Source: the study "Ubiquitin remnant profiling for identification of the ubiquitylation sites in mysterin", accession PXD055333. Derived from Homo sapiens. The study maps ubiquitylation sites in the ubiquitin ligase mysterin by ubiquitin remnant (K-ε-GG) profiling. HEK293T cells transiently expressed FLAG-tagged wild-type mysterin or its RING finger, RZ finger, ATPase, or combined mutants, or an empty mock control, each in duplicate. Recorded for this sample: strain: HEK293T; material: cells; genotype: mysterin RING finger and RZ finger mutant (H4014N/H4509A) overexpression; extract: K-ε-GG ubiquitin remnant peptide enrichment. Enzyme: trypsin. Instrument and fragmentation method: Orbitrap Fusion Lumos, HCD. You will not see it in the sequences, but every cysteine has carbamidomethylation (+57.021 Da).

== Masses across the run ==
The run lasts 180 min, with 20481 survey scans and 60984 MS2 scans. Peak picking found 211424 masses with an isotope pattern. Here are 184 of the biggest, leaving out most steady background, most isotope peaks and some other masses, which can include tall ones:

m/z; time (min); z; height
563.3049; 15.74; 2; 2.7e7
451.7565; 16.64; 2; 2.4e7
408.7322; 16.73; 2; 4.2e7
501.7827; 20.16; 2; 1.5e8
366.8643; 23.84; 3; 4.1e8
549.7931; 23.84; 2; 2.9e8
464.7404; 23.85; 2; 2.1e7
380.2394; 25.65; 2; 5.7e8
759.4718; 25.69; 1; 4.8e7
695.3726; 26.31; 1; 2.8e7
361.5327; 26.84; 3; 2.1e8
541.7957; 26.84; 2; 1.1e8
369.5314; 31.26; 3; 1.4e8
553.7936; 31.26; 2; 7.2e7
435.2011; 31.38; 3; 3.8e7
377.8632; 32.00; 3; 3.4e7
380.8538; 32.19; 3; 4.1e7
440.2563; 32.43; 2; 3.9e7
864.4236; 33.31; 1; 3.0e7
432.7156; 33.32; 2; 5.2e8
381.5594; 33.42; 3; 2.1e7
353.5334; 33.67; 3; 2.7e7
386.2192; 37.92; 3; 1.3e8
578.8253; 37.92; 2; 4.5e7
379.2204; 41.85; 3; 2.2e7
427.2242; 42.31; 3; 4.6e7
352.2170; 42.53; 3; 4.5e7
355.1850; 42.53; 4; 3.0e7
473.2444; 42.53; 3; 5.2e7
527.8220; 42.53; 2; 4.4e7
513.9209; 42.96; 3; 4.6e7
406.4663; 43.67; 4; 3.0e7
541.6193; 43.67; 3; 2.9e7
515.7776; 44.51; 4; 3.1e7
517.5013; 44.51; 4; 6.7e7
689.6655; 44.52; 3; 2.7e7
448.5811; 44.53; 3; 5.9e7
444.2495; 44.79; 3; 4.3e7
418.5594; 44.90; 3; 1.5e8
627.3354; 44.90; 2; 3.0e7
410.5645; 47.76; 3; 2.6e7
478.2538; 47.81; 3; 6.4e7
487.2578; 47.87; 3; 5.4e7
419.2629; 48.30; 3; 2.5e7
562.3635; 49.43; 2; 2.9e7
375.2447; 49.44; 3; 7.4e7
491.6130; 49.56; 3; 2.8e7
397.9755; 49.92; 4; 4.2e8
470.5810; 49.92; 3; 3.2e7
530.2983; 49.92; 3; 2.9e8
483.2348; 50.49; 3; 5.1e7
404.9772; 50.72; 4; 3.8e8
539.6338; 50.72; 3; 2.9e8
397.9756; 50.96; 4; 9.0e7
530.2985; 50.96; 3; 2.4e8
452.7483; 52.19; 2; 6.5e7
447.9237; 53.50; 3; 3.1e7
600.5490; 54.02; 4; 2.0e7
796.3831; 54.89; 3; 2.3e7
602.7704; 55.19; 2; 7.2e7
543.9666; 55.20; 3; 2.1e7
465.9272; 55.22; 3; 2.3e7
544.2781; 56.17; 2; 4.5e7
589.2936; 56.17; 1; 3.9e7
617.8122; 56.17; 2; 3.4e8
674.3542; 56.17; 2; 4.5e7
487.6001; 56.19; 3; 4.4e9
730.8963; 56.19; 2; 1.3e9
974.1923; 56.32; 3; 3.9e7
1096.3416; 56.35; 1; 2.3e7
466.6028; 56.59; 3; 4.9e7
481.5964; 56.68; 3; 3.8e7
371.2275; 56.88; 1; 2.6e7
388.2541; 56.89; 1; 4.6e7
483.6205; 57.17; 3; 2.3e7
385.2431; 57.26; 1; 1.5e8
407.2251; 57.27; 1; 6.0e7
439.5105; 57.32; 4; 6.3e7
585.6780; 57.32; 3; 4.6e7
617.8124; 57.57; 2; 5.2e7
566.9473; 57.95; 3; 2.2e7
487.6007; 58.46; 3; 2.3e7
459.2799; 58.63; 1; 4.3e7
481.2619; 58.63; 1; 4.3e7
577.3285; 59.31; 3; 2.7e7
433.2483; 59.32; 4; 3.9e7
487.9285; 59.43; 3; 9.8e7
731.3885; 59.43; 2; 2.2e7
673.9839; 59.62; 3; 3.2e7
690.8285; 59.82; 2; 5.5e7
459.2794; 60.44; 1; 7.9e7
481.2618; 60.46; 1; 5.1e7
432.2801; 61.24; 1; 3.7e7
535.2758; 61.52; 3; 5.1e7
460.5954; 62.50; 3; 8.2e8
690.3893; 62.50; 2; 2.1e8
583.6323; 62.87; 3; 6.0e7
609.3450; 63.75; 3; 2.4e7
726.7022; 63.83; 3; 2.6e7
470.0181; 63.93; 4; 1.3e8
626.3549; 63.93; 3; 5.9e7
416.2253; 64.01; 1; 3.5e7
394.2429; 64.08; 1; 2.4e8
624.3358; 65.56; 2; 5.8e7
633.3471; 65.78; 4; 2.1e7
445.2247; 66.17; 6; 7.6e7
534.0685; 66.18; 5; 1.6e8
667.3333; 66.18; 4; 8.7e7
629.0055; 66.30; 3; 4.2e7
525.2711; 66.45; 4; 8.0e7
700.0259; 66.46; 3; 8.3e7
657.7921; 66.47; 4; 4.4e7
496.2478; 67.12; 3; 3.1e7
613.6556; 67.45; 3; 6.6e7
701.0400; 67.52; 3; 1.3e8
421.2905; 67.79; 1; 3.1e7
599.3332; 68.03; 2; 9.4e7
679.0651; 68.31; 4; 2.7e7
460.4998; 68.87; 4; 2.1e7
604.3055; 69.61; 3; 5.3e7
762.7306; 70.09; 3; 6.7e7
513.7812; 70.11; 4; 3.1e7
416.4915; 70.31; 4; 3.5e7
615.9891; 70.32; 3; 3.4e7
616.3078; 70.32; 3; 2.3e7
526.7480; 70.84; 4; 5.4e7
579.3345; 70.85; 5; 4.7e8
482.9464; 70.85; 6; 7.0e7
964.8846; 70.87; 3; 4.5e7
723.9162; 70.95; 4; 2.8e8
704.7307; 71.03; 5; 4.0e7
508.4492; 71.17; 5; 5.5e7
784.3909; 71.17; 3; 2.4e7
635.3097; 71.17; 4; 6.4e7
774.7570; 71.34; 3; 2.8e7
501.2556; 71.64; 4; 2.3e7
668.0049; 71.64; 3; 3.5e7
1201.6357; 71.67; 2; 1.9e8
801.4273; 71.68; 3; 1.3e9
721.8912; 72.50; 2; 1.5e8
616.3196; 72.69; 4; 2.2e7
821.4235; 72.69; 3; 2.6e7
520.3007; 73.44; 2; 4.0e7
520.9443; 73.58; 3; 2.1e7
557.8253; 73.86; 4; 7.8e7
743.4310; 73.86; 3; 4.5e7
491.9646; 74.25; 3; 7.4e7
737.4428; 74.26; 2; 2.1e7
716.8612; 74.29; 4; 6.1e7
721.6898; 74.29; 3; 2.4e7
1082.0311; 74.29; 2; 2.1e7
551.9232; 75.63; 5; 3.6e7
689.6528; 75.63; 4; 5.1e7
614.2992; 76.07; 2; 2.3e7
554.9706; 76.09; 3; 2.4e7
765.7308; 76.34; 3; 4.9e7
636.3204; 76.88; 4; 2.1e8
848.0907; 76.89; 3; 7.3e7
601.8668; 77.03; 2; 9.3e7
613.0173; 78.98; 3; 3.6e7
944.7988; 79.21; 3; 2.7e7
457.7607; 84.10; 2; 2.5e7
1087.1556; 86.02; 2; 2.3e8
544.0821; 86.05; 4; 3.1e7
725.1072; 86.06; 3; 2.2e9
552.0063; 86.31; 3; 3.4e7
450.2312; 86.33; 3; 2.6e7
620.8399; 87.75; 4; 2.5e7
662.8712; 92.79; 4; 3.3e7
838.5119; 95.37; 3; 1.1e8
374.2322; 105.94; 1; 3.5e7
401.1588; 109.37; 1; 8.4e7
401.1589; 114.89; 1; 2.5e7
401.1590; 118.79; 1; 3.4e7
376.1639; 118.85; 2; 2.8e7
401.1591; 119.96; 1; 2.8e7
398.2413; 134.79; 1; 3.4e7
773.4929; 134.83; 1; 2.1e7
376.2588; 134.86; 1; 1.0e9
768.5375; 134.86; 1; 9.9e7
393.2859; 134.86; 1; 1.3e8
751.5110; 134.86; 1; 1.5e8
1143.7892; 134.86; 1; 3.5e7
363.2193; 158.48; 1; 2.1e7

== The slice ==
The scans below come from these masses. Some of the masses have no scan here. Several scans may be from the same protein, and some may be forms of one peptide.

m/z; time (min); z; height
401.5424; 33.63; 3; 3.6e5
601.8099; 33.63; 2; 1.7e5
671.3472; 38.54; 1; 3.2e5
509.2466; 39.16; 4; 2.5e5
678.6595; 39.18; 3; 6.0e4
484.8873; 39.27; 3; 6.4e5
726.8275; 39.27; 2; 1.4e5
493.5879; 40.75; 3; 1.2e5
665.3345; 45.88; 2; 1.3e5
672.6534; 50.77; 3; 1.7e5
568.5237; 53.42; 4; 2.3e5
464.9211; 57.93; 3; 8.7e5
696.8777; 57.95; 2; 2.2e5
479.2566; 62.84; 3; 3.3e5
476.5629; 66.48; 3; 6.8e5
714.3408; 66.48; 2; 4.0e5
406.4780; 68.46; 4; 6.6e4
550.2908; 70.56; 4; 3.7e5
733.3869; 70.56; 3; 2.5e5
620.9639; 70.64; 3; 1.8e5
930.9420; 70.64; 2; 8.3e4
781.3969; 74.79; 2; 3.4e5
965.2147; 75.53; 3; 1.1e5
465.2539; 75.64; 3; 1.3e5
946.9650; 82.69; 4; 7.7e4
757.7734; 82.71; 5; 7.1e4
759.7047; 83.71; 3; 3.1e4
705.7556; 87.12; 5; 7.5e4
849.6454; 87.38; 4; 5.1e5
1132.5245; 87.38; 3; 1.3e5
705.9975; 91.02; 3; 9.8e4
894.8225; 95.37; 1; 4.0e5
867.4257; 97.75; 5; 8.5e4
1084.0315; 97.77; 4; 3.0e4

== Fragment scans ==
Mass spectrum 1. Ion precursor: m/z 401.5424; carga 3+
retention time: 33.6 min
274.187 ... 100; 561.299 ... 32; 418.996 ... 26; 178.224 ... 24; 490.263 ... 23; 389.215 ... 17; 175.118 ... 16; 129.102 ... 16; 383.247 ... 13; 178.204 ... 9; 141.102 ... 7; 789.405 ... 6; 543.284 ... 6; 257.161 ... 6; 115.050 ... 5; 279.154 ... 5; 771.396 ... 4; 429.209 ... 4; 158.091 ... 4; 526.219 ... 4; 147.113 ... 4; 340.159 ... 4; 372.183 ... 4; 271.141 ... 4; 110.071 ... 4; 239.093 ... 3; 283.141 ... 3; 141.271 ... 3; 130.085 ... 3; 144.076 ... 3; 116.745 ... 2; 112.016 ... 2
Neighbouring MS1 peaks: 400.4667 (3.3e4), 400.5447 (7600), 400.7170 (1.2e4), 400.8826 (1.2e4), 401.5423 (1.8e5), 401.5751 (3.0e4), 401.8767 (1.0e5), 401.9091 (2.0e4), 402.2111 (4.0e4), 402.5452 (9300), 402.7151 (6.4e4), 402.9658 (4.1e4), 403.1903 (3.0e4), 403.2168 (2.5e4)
Peak labels:
y1	175.118
y2	274.187
y3	389.215
y4	490.263
y5	561.299
y7	789.405
y1-17	158.091
y2-17	257.161
y3-17	372.183
y5-18	543.284
y7-18	771.396
b4-17	526.219
a2	144.076
internal-GK(+114.04)E	429.209
Peptide call: NGK(+114.04)EVATDVR
Confidence in the match: confident
Not ruled out: none
From: Cold shock domain-containing protein E1 (CSDE1, O75534)

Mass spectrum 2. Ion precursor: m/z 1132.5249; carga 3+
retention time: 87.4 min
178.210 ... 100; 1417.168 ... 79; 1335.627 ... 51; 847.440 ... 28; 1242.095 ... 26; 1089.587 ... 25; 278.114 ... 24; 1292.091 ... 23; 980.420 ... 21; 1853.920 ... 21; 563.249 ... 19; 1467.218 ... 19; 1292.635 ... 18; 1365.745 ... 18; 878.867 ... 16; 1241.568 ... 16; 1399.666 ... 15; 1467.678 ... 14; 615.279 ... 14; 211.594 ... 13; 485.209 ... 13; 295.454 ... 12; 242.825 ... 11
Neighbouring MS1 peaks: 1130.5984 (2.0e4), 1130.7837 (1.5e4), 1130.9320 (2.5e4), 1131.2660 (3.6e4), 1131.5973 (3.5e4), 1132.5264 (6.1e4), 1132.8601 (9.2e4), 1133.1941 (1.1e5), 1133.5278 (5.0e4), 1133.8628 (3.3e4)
Peak labels:
y7	847.440
y8	1089.587
y10	1365.745
y14	1853.920
y19^2+	1241.568
y20^2+	1292.091
y21^2+	1335.627
y22^2+	1417.168
b5	563.249
internal-YN	278.114
Peptide call: GEYNVYSTFQSHEPEFDYLK(+114.04)SLEIEEK
Confidence in the match: fairly confident
Not ruled out: none
From: Serine/threonine-protein phosphatase 2A 55 kDa regulatory subunit B alpha isoform (PPP2R2A, P63151) (or a close relative)

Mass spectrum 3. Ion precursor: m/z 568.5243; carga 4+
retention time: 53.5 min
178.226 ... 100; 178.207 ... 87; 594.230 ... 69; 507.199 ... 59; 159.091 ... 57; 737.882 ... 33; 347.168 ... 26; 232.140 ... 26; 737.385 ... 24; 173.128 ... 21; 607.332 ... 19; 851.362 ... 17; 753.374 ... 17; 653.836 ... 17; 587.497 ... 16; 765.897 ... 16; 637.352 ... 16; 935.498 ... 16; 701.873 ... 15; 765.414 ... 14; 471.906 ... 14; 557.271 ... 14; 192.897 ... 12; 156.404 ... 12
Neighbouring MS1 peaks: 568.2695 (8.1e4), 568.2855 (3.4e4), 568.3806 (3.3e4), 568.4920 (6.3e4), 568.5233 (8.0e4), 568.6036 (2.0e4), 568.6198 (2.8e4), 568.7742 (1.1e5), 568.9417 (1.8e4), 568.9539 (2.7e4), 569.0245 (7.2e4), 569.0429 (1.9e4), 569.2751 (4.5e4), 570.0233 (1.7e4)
Peak labels:
y2	232.140
y3	347.168
y4	507.199
y5	594.230
b12-18^2+	701.873
b13-18^2+	737.385
b13-17^2+	737.882
immonium W	159.091
Peptide call: EFLAHSAK(+114.04)VHSVAWSCDGR
Confidence in the match: fairly confident
Not ruled out: none
From: THO complex subunit 3 (THOC3, Q96J01)

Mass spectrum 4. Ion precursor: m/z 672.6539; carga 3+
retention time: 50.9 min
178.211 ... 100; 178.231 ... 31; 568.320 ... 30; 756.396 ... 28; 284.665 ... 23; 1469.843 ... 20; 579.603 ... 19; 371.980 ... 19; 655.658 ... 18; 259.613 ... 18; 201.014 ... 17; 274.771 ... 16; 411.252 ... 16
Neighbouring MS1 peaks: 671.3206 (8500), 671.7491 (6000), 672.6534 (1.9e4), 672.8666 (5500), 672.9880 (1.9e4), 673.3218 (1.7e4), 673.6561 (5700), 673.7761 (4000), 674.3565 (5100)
Peak labels:
y5	568.320
y5^2+	284.665
y7	756.396
Peptide call: YSEEQK(+114.04)AYFSTPPAQR
Confidence in the match: tentative
Not ruled out: none
From: Cyanocobalamin reductase / alkylcobalamin dealkylase (MMACHC, Q9Y4U1), if the peptide is right

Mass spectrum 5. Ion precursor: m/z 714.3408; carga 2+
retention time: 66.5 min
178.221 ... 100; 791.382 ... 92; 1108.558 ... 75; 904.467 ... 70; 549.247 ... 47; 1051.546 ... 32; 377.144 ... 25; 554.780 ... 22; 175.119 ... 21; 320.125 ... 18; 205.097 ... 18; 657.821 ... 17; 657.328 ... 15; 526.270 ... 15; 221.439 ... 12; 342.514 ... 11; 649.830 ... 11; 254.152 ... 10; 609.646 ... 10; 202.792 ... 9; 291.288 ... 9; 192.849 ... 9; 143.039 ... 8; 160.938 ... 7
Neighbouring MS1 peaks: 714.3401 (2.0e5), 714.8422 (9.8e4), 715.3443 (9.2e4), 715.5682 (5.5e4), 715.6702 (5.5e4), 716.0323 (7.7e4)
Peak labels:
y1	175.119
y4	549.247
y5	791.382
y6	904.467
y7	1051.546
y7^2+	526.270
y8	1108.558
y8^2+	554.780
b3	320.125
b4	377.144
internal-GF	205.097
Peptide call: DGFGFIK(+114.04)CVDR
Confidence in the match: confident
Not ruled out: none
From: Cold shock domain-containing protein E1 (CSDE1, O75534)

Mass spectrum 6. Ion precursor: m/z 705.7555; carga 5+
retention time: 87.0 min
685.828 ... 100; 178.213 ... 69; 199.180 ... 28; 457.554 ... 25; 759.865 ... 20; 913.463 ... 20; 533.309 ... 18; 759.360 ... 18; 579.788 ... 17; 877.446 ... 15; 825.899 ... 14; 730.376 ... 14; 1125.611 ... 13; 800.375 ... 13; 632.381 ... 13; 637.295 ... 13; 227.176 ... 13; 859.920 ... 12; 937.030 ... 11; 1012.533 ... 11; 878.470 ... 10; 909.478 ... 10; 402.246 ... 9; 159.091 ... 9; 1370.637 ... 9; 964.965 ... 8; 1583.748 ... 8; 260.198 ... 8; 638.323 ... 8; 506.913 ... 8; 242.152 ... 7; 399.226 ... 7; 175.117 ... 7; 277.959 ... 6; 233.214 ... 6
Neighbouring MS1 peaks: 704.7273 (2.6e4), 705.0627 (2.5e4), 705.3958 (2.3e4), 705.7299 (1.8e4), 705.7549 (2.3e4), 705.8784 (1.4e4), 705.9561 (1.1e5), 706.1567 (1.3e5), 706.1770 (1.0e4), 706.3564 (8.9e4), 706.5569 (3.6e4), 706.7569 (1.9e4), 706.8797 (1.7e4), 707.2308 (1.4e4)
Peak labels: -
Peptide call: unknown

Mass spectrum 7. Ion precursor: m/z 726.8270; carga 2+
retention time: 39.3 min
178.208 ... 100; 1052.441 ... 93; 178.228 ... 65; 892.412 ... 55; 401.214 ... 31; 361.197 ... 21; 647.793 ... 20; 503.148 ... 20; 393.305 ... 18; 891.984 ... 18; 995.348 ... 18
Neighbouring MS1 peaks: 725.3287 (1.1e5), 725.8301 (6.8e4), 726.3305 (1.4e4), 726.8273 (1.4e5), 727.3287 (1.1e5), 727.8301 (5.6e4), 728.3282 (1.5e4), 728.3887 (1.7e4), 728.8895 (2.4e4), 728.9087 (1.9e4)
Peak labels:
y2	361.197
y7	892.412
y8	1052.441
y9^2+	647.793
b3	401.214
Peptide call: TGK(+114.04)CSACNVWR
Confidence in the match: fairly confident
Not ruled out: none
From: Cold shock domain-containing protein E1 (CSDE1, O75534)

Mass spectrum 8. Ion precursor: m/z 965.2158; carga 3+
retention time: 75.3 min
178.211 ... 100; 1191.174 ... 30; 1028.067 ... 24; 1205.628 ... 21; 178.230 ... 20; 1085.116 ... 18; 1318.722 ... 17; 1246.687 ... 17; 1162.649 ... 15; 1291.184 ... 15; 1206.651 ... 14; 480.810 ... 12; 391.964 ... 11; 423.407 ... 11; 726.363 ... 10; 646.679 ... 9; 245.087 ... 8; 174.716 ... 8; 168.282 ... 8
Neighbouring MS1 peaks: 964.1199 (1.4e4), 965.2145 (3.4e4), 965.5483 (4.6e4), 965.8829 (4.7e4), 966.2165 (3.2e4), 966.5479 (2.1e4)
Peak labels: -
Peptide call: unassigned

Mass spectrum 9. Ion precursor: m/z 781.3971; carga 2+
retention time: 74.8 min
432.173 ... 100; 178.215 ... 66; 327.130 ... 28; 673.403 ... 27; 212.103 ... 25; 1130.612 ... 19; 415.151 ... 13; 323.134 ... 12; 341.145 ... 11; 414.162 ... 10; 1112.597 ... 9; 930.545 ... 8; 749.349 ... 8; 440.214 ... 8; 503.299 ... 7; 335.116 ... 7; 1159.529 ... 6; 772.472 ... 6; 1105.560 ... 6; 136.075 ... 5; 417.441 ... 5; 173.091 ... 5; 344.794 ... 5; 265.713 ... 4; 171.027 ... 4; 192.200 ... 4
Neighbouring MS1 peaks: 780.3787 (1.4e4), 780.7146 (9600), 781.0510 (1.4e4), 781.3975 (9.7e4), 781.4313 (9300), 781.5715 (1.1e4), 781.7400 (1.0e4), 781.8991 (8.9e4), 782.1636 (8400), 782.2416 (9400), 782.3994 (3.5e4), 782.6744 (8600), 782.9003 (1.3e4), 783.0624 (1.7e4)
Peak labels:
y3	335.116
y4	432.173
y7	749.349
b10	1130.612
y4-18	414.162
y4-17	415.151
b4-18	341.145
b5-18	440.214
b10-18	1112.597
a2	173.091
internal-PN	212.103
internal-PND	327.130
internal-K(+114.04)LF	503.299
Peptide call: EAGTVK(+114.04)LFGLPNDS
Confidence in the match: tentative
Not ruled out: none
From: THO complex subunit 3 (THOC3, Q96J01), if the peptide is right

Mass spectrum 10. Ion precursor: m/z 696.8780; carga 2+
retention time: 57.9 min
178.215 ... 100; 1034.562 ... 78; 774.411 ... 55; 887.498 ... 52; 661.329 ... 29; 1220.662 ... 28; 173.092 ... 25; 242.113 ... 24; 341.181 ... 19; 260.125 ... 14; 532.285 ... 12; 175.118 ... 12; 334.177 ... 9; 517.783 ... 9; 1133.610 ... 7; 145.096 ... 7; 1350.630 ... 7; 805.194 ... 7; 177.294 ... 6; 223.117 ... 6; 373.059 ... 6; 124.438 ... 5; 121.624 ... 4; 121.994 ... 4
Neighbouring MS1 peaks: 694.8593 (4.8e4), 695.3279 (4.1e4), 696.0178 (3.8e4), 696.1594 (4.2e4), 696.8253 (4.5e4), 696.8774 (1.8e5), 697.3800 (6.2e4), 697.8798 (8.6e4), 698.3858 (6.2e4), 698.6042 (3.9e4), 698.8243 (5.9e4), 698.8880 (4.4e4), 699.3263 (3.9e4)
Peak labels:
y1	175.118
y3	532.285
y4	661.329
y5	774.411
y6	887.498
y7	1034.562
y7^2+	517.783
y8	1133.610
y9	1220.662
b2	173.092
b3	260.125
b3-18	242.113
b4-18	341.181
a2	145.096
internal-SVF	334.177
Peptide call: TASVFLLEK(+114.04)DR
Confidence in the match: confident
Not ruled out: none
From: THO complex subunit 3 (THOC3, Q96J01)

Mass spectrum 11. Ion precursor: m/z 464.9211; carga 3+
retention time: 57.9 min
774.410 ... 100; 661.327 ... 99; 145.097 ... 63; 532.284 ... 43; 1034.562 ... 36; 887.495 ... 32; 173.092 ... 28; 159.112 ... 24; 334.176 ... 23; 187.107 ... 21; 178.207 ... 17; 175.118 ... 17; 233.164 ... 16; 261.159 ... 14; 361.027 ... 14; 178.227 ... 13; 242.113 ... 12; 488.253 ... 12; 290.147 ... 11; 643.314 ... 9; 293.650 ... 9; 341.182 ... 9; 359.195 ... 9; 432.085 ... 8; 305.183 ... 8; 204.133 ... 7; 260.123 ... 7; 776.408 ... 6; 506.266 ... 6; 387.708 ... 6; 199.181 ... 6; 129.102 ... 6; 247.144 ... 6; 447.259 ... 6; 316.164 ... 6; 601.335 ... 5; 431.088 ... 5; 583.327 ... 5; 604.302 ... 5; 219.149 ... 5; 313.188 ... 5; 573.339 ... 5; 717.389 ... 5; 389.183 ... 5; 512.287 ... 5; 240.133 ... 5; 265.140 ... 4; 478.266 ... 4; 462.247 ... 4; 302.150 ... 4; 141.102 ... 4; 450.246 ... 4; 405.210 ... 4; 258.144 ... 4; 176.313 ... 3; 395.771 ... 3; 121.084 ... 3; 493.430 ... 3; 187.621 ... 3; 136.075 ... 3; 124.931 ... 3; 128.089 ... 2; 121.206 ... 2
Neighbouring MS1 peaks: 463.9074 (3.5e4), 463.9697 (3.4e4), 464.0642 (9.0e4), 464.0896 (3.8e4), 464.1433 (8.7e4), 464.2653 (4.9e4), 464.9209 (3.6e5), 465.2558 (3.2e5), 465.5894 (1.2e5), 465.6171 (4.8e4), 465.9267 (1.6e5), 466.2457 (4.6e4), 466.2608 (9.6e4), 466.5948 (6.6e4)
Same neutral mass as scan 10, at another charge and at about the same time. Shared peaks include scan 10's b2, b3, y1, y3, y4, y5, y6 and y7.
Peak labels:
y1	175.118
y2	290.147
y3	532.284
y4	661.327
y5	774.410
y5^2+	387.708
y6	887.495
y7	1034.562
b2	173.092
b3	260.123
b4	359.195
b5	506.266
y4-18	643.314
b3-18	242.113
b4-18	341.182
b5-18	488.253
b6-18	601.335
a2	145.097
a5	478.266
internal-SV-28	159.112
internal-SV	187.107
internal-VF-28	219.149
internal-FL-28	233.164
internal-ASV-18	240.133
internal-VF	247.144
internal-ASV	258.144
internal-FL	261.159
internal-SVF-18	316.164
internal-SVF	334.176
internal-ASVF	405.210
internal-SVFL	447.259
Peptide call: TASVFLLEK(+114.04)DR
Confidence in the match: confident
Not ruled out: none
From: THO complex subunit 3 (THOC3, Q96J01)

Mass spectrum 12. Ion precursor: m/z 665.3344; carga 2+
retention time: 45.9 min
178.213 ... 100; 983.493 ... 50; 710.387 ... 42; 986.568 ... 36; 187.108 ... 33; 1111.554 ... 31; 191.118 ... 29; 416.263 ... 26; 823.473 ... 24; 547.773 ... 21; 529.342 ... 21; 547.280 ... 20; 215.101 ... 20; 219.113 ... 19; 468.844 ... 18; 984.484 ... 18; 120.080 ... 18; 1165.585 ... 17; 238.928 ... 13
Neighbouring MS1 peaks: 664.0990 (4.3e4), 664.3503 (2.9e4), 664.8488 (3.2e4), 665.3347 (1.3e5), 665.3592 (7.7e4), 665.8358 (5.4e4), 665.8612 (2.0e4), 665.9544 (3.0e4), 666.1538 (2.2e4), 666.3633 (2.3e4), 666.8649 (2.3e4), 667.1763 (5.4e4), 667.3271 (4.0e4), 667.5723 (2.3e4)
Peak labels:
y5	710.387
y6	823.473
y7	983.493
y8	1111.554
b2	219.113
y8-18^2+	547.280
y8-17^2+	547.773
a2	191.118
immonium F	120.080
Peptide call: AFQCLSK(+114.04)AYK
Confidence in the match: leaning
Not ruled out: AFQCLSKAYK(+114.04) - doubtful
From: Tetratricopeptide repeat protein 27 (TTC27, Q6P3X3)

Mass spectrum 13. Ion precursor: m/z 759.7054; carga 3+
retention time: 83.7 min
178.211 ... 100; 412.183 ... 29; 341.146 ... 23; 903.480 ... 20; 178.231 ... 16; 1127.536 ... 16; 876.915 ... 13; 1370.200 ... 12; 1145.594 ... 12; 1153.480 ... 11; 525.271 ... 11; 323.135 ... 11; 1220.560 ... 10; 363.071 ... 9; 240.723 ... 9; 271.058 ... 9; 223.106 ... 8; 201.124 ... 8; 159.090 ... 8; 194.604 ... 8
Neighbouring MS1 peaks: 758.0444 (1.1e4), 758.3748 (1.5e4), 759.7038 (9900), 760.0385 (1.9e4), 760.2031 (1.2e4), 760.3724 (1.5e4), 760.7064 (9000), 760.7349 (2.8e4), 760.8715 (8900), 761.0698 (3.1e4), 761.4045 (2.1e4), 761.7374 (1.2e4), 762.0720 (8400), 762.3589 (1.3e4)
Peak labels:
y14^2+	876.915
b3	341.146
b4	412.183
b5	525.271
y9-17	1145.594
b3-18	323.135
Peptide call: (-17.03)-QTQALADQFEDK(+114.04)TTSVLER
Confidence in the match: tentative
Not ruled out: none
From: Tetratricopeptide repeat protein 27 (TTC27, Q6P3X3), if the peptide is right

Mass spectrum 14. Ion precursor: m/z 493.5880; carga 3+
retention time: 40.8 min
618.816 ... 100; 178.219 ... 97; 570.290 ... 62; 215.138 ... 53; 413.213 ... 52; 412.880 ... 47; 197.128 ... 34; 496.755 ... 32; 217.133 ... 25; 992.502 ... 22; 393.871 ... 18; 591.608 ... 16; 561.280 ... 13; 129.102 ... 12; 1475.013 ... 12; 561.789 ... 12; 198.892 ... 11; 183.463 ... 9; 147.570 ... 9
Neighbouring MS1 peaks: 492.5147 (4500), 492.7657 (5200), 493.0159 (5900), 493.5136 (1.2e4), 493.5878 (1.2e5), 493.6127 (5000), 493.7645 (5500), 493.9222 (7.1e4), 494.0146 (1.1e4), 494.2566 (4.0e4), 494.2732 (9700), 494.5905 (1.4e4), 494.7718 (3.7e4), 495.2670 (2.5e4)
Peak labels:
y8	992.502
y8^2+	496.755
y9^2+	570.290
y10^2+	618.816
y10^3+	412.880
y1-18	129.102
y9-18^2+	561.280
a2	215.138
y10^3+ isotope	413.213
Peptide call: ELPFGDKDTK(+114.04)SK
Confidence in the match: tentative
Not ruled out: ELPFGDK(+114.04)DTKSK - doubtful; ELPFGDKDTKSK(+114.04) - doubtful
From: Cold shock domain-containing protein E1 (CSDE1, O75534)

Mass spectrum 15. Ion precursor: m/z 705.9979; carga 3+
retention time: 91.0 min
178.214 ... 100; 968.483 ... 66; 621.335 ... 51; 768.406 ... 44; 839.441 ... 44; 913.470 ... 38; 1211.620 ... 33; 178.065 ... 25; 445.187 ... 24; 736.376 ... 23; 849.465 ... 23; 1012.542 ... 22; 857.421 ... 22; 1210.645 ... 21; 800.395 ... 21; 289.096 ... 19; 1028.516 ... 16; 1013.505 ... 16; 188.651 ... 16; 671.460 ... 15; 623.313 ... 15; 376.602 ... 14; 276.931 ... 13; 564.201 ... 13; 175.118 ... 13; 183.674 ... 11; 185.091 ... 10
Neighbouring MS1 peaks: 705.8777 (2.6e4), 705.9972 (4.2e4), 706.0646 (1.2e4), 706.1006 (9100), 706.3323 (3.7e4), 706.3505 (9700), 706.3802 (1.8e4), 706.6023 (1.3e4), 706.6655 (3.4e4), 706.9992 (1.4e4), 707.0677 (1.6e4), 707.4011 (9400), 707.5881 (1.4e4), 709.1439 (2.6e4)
Peak labels:
y1	175.118
y5	621.335
y6	768.406
y7	839.441
y8	968.483
b2	289.096
b4	445.187
Peptide call: CQGVVCAMK(+114.04)EAFGFIER
Confidence in the match: confident
Not ruled out: none
From: Cold shock domain-containing protein E1 (CSDE1, O75534)

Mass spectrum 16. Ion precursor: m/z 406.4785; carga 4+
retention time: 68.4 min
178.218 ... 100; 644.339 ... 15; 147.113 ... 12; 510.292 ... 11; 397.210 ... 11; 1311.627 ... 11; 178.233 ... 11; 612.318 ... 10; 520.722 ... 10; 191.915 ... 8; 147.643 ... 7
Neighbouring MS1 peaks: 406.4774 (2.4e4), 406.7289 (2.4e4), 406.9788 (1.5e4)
Peak labels:
y1	147.113
y3	397.210
y4	510.292
b5	644.339
Peptide call: TKIDWNK(+114.04)ILSYK
Confidence in the match: leaning
Not ruled out: TK(+114.04)IDWNKILSYK - doubtful
From: F-actin-capping protein subunit alpha-1 (CAPZA1, P52907) (or a close relative)

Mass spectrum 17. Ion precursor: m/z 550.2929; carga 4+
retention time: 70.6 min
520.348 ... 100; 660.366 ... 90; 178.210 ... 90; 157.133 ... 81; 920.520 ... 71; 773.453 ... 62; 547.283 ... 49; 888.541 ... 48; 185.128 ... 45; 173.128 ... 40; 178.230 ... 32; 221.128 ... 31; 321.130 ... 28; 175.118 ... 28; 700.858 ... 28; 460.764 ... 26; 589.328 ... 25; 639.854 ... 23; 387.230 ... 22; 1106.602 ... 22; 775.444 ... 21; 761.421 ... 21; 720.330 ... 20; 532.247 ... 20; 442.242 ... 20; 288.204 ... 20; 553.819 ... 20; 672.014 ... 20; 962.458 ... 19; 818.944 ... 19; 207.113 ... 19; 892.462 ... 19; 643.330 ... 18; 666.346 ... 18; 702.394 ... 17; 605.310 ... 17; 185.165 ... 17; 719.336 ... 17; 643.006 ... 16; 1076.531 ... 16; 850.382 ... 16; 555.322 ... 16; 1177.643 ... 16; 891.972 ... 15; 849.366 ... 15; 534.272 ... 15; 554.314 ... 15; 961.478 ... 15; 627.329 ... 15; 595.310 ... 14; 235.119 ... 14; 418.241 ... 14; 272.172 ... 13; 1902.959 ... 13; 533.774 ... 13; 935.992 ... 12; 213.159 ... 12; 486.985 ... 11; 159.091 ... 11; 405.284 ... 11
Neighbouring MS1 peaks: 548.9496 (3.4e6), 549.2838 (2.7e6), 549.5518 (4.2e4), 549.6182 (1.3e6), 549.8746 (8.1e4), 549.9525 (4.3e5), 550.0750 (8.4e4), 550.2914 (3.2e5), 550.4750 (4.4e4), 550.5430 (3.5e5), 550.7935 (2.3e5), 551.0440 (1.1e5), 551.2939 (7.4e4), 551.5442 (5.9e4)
Peak labels:
y1	175.118
y3	418.241
y4	547.283
y5	660.366
y6	773.453
y6^2+	387.230
y7	920.520
y7^2+	460.764
y9^2+	553.819
y10	1177.643
y10^2+	589.328
y11^2+	639.854
y14^2+	891.972
y16^3+	643.006
y17^3+	672.014
b2	185.128
y5-17	643.330
a2	157.133
Peptide call: LASGSFDK(+114.04)TASVFLLEKDR
Confidence in the match: confident
Not ruled out: none
From: THO complex subunit 3 (THOC3, Q96J01)

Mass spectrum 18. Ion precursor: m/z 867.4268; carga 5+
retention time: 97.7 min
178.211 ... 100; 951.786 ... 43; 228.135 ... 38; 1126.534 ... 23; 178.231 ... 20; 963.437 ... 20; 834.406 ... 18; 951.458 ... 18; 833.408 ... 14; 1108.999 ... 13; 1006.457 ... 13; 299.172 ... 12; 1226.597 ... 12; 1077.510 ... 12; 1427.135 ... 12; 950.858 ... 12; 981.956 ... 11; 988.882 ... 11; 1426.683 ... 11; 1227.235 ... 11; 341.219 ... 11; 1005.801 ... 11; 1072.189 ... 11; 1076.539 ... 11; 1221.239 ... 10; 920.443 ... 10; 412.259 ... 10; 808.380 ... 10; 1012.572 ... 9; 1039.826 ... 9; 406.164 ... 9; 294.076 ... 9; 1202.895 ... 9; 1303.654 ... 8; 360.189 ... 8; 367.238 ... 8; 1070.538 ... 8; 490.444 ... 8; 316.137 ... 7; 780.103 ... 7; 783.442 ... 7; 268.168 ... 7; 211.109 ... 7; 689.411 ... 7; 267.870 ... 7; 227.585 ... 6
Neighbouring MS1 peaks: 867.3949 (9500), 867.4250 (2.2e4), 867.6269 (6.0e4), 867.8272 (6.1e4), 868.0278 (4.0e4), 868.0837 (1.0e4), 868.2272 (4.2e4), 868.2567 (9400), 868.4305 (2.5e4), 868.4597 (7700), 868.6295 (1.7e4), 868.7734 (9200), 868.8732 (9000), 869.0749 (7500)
Peak labels:
y7	834.406
y8	963.437
y9	1076.539
y11	1303.654
y19^2+	1108.999
y24^2+	1426.683
y24^3+	951.458
y25^3+	1005.801
y27^3+	1077.510
y28^3+	1126.534
b2	228.135
b3	341.219
b4	412.259
b2-17	211.109
internal-NLA	299.172
y24^3+ isotope	951.786
Peptide call: LNLAFVANLFNTYPCLHKPNNNDIDMNLLEGESKEER
Confidence in the match: fairly confident
Not ruled out: none
From: Plastin-1 (PLS1, Q14651)

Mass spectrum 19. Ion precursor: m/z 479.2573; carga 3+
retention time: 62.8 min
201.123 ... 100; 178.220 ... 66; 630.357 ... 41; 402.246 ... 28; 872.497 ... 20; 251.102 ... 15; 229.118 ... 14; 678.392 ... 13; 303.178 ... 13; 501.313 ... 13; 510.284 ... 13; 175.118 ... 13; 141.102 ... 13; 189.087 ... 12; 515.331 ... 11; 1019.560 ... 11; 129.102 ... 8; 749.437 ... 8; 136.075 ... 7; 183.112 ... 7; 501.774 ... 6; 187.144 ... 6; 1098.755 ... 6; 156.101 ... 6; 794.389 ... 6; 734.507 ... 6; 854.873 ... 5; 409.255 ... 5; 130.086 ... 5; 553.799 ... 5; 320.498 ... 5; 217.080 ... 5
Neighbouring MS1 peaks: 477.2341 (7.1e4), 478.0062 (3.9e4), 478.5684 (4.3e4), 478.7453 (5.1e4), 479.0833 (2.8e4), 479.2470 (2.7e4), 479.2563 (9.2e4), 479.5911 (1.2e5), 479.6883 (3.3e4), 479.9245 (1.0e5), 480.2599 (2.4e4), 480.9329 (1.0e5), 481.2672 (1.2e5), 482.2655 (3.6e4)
Peak labels:
y1	175.118
y2	303.178
y3	402.246
y4	501.313
y5	630.357
y6	872.497
y7	1019.560
y7^2+	510.284
y8^2+	553.799
b2	229.118
y7-17^2+	501.774
a2	201.123
internal-TS	189.087
Peptide call: DITSFK(+114.04)EVVQR
Confidence in the match: confident
Not ruled out: none
From: Tetratricopeptide repeat protein 27 (TTC27, Q6P3X3)

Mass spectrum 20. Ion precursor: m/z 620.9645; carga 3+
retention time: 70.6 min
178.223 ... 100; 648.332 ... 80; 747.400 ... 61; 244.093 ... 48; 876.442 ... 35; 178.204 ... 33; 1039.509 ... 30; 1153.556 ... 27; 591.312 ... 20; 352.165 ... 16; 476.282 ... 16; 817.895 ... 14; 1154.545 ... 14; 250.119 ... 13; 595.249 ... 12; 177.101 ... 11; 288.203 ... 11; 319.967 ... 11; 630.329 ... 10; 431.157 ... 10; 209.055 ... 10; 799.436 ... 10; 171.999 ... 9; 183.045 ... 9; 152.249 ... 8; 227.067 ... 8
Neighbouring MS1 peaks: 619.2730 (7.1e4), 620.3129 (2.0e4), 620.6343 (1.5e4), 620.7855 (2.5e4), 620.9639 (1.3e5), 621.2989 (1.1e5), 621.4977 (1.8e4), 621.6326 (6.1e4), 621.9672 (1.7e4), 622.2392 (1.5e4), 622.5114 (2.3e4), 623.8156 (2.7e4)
Peak labels:
y3	476.282
y4	591.312
y5	648.332
y6	747.400
y7	876.442
y8	1039.509
y9	1153.556
b2	244.093
b5	595.249
y5-18	630.329
b2-17	227.067
b4-17	431.157
internal-FGF	352.165
Peptide call: DQFGFINYEVGDSK(+114.04)K
Confidence in the match: fairly confident
Not ruled out: none
From: Cold shock domain-containing protein E1 (CSDE1, O75534)

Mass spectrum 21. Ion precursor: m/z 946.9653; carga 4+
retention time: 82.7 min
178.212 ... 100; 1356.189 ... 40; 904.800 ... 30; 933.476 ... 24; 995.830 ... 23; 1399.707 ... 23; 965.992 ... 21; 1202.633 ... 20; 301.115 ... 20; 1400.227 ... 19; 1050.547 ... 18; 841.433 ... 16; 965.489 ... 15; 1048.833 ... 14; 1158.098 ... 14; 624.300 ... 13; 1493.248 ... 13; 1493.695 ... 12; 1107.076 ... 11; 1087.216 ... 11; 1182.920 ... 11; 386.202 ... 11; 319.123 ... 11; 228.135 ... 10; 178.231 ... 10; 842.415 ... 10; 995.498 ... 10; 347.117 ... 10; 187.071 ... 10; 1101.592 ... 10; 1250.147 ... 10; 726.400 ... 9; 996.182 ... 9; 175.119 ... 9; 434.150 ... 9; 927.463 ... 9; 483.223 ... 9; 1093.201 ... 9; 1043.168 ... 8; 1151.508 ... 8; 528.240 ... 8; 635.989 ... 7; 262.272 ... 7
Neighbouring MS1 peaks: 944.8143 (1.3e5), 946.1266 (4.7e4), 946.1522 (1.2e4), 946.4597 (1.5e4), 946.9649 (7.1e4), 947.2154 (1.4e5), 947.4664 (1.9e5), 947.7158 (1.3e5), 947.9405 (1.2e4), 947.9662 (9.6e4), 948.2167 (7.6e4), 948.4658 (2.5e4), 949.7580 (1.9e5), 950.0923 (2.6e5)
Peak labels:
y1	175.119
y5	726.400
y6	841.433
y8	1101.592
y9	1202.633
y16^2+	965.489
y18^2+	1050.547
y19^2+	1107.076
y22^2+	1250.147
y24^2+	1356.189
y25^2+	1399.707
y25^3+	933.476
y26^3+	995.498
y27^3+	1048.833
b2	187.071
b3	301.115
b5	528.240
b6-17	624.300
internal-NI	228.135
internal-CW-28	319.123
internal-CW	347.117
internal-CWS	434.150
y16^2+ isotope	965.992
y26^3+ isotope	995.830
Peptide call: GENINICWSPDGQTIAVGNKDDVVTFIDAK(+114.04)THR
Confidence in the match: confident
Not ruled out: none
From: THO complex subunit 3 (THOC3, Q96J01)

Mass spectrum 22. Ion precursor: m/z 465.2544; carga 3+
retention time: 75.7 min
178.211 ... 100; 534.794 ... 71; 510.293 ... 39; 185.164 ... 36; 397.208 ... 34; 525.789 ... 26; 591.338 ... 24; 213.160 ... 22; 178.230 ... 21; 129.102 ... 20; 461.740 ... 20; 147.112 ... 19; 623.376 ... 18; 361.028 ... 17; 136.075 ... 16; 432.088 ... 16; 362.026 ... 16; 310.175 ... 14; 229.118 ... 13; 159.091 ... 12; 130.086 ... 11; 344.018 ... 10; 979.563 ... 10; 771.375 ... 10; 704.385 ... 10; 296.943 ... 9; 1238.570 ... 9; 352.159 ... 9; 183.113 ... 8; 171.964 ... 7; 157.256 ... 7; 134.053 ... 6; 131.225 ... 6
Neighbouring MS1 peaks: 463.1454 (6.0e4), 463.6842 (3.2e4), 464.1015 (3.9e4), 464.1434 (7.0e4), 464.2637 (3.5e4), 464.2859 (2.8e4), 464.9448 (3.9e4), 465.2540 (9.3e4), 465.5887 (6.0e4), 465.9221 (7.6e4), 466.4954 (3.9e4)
Peak labels:
y1	147.112
y2	310.175
y3	397.208
y4	510.293
y5	623.376
y7	979.563
b2	229.118
b5	771.375
y1-18	129.102
y1-17	130.086
immonium Y	136.075
immonium W	159.091
Peptide call: IDWNK(+114.04)ILSYK
Confidence in the match: confident
Not ruled out: none
From: F-actin-capping protein subunit alpha-1 (CAPZA1, P52907) (or a close relative)

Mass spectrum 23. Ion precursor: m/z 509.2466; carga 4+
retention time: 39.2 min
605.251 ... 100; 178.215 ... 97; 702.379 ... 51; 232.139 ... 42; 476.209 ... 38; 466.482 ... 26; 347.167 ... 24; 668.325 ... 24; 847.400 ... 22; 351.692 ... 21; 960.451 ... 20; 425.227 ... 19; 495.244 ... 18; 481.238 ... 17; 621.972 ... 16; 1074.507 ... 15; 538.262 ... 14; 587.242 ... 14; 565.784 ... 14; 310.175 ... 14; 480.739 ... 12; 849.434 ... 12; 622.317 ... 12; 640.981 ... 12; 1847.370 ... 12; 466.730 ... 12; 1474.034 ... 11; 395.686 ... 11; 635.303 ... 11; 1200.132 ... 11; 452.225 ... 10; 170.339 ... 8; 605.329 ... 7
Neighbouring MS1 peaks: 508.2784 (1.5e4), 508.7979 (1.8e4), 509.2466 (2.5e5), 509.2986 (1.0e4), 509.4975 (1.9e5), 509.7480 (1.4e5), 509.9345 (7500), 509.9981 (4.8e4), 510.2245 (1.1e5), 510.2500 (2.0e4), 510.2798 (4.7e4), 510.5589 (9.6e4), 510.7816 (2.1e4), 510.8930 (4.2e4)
Peak labels:
y2	232.139
y3	347.167
y4	476.209
y5	605.251
y6	847.400
b7	960.451
b8	1074.507
y5-18	587.242
Peptide call: DK(+114.04)RPEGYNLK(+114.04)EEDGR
Confidence in the match: fairly confident
Not ruled out: none
From: Serine/threonine-protein phosphatase 2A 55 kDa regulatory subunit B alpha isoform (PPP2R2A, P63151)

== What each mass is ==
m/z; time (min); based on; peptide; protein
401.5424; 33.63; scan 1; NGK(+114.04)EVATDVR; CSDE1
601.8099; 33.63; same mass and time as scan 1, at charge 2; NGK(+114.04)EVATDVR; CSDE1
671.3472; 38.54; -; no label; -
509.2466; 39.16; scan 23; DK(+114.04)RPEGYNLK(+114.04)EEDGR; PPP2R2A
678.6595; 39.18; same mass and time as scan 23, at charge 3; DK(+114.04)RPEGYNLK(+114.04)EEDGR; PPP2R2A
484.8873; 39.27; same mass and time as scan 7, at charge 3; TGK(+114.04)CSACNVWR; CSDE1
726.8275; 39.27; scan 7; TGK(+114.04)CSACNVWR; CSDE1
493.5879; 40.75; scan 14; ELPFGDKDTK(+114.04)SK (site uncertain); CSDE1
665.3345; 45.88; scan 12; AFQCLSK(+114.04)AYK (site uncertain); TTC27
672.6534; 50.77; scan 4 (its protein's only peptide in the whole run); YSEEQK(+114.04)AYFSTPPAQR (uncertain); MMACHC, if the peptide is right (rests on one peptide)
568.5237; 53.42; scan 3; EFLAHSAK(+114.04)VHSVAWSCDGR; THOC3
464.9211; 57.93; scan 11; TASVFLLEK(+114.04)DR; THOC3
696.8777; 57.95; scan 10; TASVFLLEK(+114.04)DR; THOC3
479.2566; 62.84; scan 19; DITSFK(+114.04)EVVQR; TTC27
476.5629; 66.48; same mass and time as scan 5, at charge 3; DGFGFIK(+114.04)CVDR; CSDE1
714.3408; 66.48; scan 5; DGFGFIK(+114.04)CVDR; CSDE1
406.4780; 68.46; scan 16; TKIDWNK(+114.04)ILSYK (site uncertain); CAPZA1 (or a close relative)
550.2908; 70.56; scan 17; LASGSFDK(+114.04)TASVFLLEKDR; THOC3
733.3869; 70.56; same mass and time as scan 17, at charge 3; LASGSFDK(+114.04)TASVFLLEKDR; THOC3
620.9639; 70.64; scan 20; DQFGFINYEVGDSK(+114.04)K; CSDE1
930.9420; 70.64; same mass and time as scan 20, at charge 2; DQFGFINYEVGDSK(+114.04)K; CSDE1
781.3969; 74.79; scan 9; EAGTVK(+114.04)LFGLPNDS (uncertain); THOC3, if the peptide is right
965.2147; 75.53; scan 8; no label; -
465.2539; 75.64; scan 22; IDWNK(+114.04)ILSYK; CAPZA1 (or a close relative)
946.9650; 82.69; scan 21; GENINICWSPDGQTIAVGNKDDVVTFIDAK(+114.04)THR; THOC3
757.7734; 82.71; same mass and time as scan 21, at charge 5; GENINICWSPDGQTIAVGNKDDVVTFIDAK(+114.04)THR; THOC3
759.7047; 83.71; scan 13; (-17.03)-QTQALADQFEDK(+114.04)TTSVLER (uncertain); TTC27, if the peptide is right
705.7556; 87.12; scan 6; no label; -
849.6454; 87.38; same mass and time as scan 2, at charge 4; GEYNVYSTFQSHEPEFDYLK(+114.04)SLEIEEK; PPP2R2A (or a close relative)
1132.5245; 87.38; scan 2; GEYNVYSTFQSHEPEFDYLK(+114.04)SLEIEEK; PPP2R2A (or a close relative)
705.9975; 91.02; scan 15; CQGVVCAMK(+114.04)EAFGFIER; CSDE1
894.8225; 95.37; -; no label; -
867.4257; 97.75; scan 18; LNLAFVANLFNTYPCLHKPNNNDIDMNLLEGESKEER; PLS1
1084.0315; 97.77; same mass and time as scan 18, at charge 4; LNLAFVANLFNTYPCLHKPNNNDIDMNLLEGESKEER; PLS1

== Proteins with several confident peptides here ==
- Scans 1, 5, 7, 14, 15 and 20: 6 peptides of Cold shock domain-containing protein E1 (CSDE1, O75534). These scans cover residues 186-202, 237-246, 296-307, 358-368, 683-697 and 727-737 of its 798 residues.
- Scans 2 and 23: 2 peptides of Serine/threonine-protein phosphatase 2A 55 kDa regulatory subunit B alpha isoform (PPP2R2A, P63151). These scans cover residues 69-95 and 128-142 of its 447 residues. 1 of the peptides could also come from a close relative.
- Scans 3, 10, 11, 17 and 21: 4 peptides of THO complex subunit 3 (THOC3, Q96J01). These scans cover residues 50-68, 70-88 and 142-174 of its 351 residues. Scan 9 may belong here too.
- Scans 12 and 19: 2 peptides of Tetratricopeptide repeat protein 27 (TTC27, Q6P3X3). These scans cover residues 733-742 and 753-763 of its 843 residues. Scan 13 may belong here too.
- Scans 16 and 22: 2 peptides of F-actin-capping protein subunit alpha-1 (CAPZA1, P52907). These scans cover residues 267-278 of its 286 residues. Each could also come from a close relative.